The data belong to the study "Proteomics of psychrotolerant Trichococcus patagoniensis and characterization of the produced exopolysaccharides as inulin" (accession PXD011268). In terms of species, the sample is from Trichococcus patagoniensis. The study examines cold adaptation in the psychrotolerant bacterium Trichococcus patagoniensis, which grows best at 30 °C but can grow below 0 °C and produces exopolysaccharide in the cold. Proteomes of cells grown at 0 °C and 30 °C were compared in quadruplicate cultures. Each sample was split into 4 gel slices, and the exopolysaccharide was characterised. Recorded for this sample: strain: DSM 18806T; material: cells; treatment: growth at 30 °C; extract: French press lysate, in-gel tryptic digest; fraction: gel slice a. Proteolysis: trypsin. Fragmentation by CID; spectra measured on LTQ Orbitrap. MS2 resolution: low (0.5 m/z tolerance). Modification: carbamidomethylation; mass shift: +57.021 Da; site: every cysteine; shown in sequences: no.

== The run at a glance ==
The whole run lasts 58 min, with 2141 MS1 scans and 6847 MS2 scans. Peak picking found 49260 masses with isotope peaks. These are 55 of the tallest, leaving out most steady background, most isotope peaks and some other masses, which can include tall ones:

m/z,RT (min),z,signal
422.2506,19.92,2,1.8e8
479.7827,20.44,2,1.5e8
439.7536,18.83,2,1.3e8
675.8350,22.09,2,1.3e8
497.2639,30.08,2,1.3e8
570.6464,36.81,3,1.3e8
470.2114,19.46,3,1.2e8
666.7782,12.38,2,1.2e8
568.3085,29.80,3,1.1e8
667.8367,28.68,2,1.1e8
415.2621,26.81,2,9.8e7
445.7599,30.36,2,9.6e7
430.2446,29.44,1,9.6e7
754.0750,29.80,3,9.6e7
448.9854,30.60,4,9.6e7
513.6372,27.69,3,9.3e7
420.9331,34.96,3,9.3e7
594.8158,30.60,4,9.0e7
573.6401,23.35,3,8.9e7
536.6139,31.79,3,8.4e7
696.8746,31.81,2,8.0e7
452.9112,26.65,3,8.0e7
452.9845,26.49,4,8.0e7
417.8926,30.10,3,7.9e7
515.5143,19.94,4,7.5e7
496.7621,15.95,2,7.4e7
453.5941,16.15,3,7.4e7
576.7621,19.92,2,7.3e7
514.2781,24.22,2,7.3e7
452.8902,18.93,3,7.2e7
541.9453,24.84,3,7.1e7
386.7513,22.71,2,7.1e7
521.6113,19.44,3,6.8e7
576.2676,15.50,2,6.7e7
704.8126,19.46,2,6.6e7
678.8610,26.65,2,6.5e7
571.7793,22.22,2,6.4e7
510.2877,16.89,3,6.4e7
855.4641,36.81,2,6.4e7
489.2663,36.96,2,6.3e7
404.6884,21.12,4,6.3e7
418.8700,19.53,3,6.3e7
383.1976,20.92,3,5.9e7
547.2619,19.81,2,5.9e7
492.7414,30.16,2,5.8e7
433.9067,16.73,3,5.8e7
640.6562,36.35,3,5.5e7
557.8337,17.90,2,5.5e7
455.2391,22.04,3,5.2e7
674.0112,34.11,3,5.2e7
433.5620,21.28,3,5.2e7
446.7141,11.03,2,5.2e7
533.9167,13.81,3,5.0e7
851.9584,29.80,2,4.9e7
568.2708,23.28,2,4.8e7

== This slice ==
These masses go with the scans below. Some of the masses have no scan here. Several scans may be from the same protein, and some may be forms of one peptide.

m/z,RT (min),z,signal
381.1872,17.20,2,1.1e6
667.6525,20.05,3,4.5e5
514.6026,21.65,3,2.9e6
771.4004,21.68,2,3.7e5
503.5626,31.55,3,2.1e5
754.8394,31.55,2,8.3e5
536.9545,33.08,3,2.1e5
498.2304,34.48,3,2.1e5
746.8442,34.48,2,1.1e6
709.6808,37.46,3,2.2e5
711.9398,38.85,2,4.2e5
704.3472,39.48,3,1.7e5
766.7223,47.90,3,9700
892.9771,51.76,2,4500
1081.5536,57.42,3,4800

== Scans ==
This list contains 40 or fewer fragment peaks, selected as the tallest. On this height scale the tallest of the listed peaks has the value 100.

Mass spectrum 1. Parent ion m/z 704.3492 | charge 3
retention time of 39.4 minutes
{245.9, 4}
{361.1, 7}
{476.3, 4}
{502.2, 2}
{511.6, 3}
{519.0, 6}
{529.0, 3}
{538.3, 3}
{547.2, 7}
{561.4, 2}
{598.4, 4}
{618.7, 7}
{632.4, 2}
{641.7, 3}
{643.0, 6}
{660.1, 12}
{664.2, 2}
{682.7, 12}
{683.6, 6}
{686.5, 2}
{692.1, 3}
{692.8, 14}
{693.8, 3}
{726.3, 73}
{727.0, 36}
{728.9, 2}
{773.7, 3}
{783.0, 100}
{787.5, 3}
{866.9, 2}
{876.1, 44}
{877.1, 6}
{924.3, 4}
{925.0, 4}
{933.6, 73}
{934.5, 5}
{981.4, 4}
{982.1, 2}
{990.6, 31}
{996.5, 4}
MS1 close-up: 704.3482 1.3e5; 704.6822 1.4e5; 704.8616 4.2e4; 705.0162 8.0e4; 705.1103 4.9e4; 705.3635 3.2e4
Candidates: {"MNDWLSENGLGEKVISYR": 0.99}
Peak assignments:
- 245.9: b2
- 361.1: b3
- 476.3: y8++
- 529.0: b4-H2O
- 538.3: y4
- 547.2: b4
- 561.4: y10++
- 660.1: b5
- 682.7: y12++
- 726.3: y13++
- 783.0: y14++
- 787.5: b14++
- 876.1: y15++
- 933.6: y16++
- 990.6: y17++

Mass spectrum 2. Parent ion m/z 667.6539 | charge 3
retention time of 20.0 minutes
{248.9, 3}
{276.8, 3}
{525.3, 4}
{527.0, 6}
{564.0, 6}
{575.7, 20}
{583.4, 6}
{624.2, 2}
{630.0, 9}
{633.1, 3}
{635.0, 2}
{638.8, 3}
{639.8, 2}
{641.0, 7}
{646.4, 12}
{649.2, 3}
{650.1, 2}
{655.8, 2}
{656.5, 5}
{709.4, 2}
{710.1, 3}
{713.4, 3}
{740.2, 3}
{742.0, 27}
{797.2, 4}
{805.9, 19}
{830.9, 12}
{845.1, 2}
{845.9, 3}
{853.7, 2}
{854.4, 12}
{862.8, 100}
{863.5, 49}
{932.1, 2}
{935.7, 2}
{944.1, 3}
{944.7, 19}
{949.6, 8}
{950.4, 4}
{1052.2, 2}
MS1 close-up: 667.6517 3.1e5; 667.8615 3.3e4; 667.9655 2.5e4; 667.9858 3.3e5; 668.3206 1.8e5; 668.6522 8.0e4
Candidates: {"LYNQGM(+15.99)ILGENNEKM(+15.99)SK": 0.99}
Peak assignments:
- 527.0: y9++
- 575.7: y15+++
- 583.4: y10++
- 630.0: y16+++
- 713.4: y12++
- 742.0: y13++
- 805.9: y14++
- 862.8: y15++
- 944.7: y16++
- 949.6: b8

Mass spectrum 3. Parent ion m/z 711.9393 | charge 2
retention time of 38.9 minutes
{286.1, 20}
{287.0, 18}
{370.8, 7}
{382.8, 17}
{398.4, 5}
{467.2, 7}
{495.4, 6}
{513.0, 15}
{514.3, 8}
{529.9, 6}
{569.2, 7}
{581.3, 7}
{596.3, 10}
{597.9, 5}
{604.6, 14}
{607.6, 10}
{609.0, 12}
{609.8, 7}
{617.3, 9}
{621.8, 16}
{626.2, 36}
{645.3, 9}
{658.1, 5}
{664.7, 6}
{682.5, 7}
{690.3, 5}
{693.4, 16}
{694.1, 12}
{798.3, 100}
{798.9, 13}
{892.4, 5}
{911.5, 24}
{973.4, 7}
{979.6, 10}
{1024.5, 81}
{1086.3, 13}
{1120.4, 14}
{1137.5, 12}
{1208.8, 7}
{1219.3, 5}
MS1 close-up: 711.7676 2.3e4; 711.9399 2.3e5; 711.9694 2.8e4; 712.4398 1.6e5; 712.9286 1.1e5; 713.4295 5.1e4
Candidates: {"TIAIPGKLVNIVAN": 0.90}
Peak assignments:
- 286.1: b3
- 513.0: y10++ or y5-NH3
- 569.2: y11++
- 979.6: a10
- 1024.5: y10
- 1120.4: b11 or y11-NH3
- 1137.5: y11
- 1208.8: y12

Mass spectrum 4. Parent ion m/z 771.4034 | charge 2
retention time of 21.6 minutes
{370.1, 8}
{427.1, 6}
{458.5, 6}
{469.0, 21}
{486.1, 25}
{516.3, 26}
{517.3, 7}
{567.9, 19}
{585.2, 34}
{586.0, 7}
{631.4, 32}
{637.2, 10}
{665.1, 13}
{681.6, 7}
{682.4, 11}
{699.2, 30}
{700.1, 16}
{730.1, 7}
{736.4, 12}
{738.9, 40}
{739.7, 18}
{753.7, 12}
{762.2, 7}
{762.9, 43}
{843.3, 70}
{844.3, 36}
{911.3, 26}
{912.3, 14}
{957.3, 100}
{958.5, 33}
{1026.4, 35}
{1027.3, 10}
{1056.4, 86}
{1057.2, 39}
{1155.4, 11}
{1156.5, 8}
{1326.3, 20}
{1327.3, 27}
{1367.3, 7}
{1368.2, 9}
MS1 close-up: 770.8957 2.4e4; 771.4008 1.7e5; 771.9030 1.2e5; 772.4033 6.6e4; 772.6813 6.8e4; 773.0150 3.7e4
Candidates: {"SKGNVVNPDDIVER": 0.99}
Peak assignments:
- 370.1: b4-NH3
- 469.0: b5-NH3
- 486.1: b5
- 516.3: y4
- 517.3: y4 isotope
- 585.2: b6
- 586.0: b6 isotope
- 631.4: y5
- 682.4: b7-NH3
- 699.2: b7
- 700.1: b7 isotope
- 762.2: precursor-H2O++
- 843.3: y7
- 844.3: y7 isotope
- 911.3: b9
- 912.3: b9 isotope
- 957.3: y8
- 958.5: y8 isotope
- 1026.4: b10
- 1027.3: b10 isotope
- 1056.4: y9
- 1057.2: y9 isotope
- 1155.4: y10
- 1156.5: y10 isotope

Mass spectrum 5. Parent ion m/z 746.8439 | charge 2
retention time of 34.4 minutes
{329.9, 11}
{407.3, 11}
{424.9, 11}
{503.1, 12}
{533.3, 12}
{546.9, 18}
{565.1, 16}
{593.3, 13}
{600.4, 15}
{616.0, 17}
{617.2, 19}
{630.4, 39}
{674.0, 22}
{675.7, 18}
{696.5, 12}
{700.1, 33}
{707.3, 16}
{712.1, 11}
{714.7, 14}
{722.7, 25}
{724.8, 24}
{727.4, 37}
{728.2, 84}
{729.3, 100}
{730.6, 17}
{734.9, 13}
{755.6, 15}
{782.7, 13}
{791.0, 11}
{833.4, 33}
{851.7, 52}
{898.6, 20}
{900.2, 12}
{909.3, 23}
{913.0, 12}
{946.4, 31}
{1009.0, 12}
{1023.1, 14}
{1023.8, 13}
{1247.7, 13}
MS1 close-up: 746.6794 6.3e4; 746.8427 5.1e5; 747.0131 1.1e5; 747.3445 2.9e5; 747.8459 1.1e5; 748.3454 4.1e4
Candidates: {"MNDWLSENGLGEK": 0.90}
Peak assignments:
- 503.1: y5
- 546.9: b4
- 617.2: y6
- 729.3: b6-H2O or y7-NH3
- 833.4: y8
- 946.4: y9
- 1247.7: y11

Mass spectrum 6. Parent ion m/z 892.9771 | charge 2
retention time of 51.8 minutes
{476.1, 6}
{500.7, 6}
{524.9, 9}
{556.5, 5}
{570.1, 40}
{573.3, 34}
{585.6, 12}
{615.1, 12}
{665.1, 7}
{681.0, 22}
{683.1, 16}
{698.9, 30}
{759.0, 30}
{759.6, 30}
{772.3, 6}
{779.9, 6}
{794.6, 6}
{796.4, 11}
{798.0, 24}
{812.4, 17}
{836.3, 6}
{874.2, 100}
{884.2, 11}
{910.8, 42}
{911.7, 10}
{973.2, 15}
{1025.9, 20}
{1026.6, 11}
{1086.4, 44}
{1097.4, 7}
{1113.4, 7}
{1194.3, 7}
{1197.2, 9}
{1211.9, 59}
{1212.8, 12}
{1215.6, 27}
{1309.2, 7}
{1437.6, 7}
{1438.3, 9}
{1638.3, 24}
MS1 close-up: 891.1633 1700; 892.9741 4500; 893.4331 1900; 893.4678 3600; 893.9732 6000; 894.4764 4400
Candidates: {"LLDDLELVDWPESIK": 0.99}
Peak assignments:
- 476.1: y4
- 570.1: b5
- 573.3: y5
- 665.1: y11++
- 759.6: y6
- 779.9: y13++
- 794.6: b7-H2O
- 812.4: b7
- 836.3: y14++
- 874.2: y7
- 884.2: precursor-H2O++
- 973.2: y8
- 1026.6: b9
- 1086.4: y9
- 1194.3: b10-H2O
- 1215.6: y10

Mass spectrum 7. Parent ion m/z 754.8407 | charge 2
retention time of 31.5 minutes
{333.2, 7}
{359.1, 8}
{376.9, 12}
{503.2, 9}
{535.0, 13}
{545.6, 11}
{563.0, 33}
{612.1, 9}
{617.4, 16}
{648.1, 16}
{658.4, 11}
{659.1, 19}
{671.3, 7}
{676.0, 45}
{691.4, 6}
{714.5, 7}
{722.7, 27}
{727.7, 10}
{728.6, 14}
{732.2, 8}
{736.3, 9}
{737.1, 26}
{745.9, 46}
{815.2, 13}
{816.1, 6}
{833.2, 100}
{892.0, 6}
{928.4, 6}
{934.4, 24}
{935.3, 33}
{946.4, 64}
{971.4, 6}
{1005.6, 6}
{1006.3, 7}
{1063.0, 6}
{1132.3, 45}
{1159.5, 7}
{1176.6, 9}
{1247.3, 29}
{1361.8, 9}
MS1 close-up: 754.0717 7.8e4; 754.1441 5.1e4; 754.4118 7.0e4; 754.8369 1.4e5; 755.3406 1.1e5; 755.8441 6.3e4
Relative to scan 5, this peptide measures about 15.99 Da heavier. The peaks in common include scan 5's y5, y6, y8, y9 and y11. Moved by the same mass: that scan's b4 to 563.0.
Candidates: {"M(+15.99)NDWLSENGLGEK": 0.99}
Peak assignments:
- 333.2: y3
- 359.1: b3-H2O
- 376.9: b3
- 503.2: y5
- 535.0: a4
- 563.0: b4
- 617.4: y6
- 648.1: a5
- 659.1: b5-NH3
- 676.0: b5
- 745.9: precursor-H2O++
- 815.2: y8-H2O
- 833.2: y8
- 892.0: b7
- 928.4: y9-H2O
- 946.4: y9
- 1006.3: b8
- 1132.3: y10
- 1159.5: b10-NH3
- 1247.3: y11

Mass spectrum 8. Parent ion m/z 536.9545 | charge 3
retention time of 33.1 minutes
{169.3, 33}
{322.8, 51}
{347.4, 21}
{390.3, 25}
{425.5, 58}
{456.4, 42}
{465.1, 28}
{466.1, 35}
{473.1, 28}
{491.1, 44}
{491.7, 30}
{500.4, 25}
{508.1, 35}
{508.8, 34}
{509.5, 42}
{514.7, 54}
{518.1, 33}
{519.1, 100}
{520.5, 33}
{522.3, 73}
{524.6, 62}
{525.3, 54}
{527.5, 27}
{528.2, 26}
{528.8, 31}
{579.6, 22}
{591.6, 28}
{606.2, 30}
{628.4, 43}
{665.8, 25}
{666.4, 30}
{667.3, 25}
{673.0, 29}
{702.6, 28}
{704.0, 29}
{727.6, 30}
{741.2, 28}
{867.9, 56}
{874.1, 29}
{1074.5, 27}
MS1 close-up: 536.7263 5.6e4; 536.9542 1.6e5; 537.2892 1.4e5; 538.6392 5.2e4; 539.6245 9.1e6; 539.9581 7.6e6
Candidates: {"TGVFTGAYAINPVNGK": 0.60}
Peak assignments:
- 390.3: b8-H2O++
- 491.1: b10++
- 628.4: y6
- 741.2: y7

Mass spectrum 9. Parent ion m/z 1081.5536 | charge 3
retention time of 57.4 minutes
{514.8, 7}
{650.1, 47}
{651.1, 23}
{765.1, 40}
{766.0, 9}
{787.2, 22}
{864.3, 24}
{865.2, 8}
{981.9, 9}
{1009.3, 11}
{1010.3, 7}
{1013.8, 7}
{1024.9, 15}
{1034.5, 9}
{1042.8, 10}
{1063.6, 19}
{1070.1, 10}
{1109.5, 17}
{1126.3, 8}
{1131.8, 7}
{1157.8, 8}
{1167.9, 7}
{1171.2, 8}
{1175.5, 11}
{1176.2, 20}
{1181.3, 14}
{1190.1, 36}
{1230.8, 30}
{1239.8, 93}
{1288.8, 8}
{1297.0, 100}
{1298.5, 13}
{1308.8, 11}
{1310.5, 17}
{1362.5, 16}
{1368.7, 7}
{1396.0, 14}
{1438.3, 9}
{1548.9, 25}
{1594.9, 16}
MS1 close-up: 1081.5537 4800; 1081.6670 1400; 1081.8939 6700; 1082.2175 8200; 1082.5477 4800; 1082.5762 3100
Candidates: {"TDQVKPSGTGESPLAVIAEWVNVVDPTTGM(+15.99)K": 0.60}
Peak assignments:
- 650.1: y6
- 765.1: y7
- 766.0: y7 isotope
- 864.3: y8
- 865.2: y8 isotope
- 1009.3: y29+++
- 1024.9: b20-H2O++
- 1034.5: b20++
- 1176.2: y11
- 1181.3: b23-H2O++ or b23-NH3++
- 1190.1: b23++
- 1230.8: b24-H2O++ or b24-NH3++
- 1239.8: b24++
- 1297.0: b25++
- 1362.5: y12
- 1396.0: b27++
- 1548.9: b30++

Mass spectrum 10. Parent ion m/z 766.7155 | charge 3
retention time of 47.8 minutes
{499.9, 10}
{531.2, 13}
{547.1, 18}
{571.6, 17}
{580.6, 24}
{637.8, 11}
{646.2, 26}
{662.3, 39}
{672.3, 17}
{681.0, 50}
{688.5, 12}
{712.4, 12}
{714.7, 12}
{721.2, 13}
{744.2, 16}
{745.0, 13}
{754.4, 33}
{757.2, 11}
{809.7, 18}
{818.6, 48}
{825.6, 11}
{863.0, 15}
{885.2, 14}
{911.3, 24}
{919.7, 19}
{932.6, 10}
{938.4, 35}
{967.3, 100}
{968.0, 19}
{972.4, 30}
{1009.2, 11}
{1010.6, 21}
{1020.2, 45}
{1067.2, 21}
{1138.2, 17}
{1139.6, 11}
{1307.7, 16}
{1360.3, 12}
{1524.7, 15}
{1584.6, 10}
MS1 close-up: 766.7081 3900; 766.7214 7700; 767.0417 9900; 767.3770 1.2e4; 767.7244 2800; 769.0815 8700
Candidates: {"EIM(+15.99)SGQQAEAVEAYIDSISLK": 0.90}
Peak assignments:
- 531.2: b10++
- 547.1: y5
- 571.6: b11-H2O++
- 580.6: b11++
- 662.3: y6
- 681.0: b13++
- 754.4: y14++
- 809.7: b15-H2O++ or y15-H2O++
- 818.6: b15++ or y15++
- 919.7: b17++
- 938.4: y8
- 967.3: b18-H2O++
- 972.4: b9-H2O
- 1009.2: y9
- 1020.2: b19++

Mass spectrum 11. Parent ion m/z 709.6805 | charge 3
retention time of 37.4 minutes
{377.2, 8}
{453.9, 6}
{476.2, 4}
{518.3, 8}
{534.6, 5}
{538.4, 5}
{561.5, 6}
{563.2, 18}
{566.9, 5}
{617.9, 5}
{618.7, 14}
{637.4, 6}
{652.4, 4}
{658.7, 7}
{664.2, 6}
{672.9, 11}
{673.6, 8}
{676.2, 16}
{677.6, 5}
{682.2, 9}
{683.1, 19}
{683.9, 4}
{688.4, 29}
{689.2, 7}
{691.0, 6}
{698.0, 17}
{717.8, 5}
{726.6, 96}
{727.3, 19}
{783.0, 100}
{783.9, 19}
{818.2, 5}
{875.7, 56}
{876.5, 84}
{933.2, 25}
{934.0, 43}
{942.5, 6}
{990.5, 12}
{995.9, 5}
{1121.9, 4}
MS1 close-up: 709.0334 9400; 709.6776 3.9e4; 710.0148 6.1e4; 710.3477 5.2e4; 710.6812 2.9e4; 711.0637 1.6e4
Against scan 1, this peptide measures about 15.99 Da heavier. The peaks in common include that scan's y4, y8++, y10++, y12++, y13++, y14++, y15++ and y17++. Shifted by that mass: that scan's b3 to 377.2, b4 to 563.2, b5 to 676.2.
Candidates: {"M(+15.99)NDWLSENGLGEKVISYR": 0.99}
Peak assignments:
- 377.2: b3
- 476.2: y8++
- 538.4: y4
- 561.5: y10++
- 563.2: b4
- 618.7: y11++
- 637.4: y5
- 672.9: b12-H2O++
- 676.2: b5
- 682.2: b12++
- 683.1: y12++
- 726.6: y13++
- 783.0: y14++
- 875.7: y15++
- 990.5: y17++

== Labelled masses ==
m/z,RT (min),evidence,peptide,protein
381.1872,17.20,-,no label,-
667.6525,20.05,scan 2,LYNQGM(+15.99)ILGENNEKM(+15.99)SK,leuS
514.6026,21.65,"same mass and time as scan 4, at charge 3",SKGNVVNPDDIVER,leuS
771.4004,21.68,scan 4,SKGNVVNPDDIVER,leuS
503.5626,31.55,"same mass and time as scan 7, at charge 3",M(+15.99)NDWLSENGLGEK,leuS
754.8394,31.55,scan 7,M(+15.99)NDWLSENGLGEK,leuS
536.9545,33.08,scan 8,TGVFTGAYAINPVNGK (uncertain),"leuS, if the peptide is right"
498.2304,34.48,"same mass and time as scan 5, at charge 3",MNDWLSENGLGEK,leuS
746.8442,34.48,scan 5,MNDWLSENGLGEK,leuS
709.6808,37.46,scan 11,M(+15.99)NDWLSENGLGEKVISYR,leuS
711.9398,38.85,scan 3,TIAIPGKLVNIVAN,leuS
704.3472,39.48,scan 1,MNDWLSENGLGEKVISYR,leuS
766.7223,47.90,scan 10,EIM(+15.99)SGQQAEAVEAYIDSISLK,leuS
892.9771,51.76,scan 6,LLDDLELVDWPESIK,leuS
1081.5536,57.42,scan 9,TDQVKPSGTGESPLAVIAEWVNVVDPTTGM(+15.99)K (uncertain),"leuS, if the peptide is right"

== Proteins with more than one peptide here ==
- Scans 1, 2, 3, 4, 5, 6, 7, 10 and 11: 7 peptides of Leucine--tRNA ligase (leuS, A0A2T5IKM5). These scans cover residues 201-215, 268-288, 394-411, 563-593 and 791-804 of its 804 residues. Scans 8 and 9 may belong here too.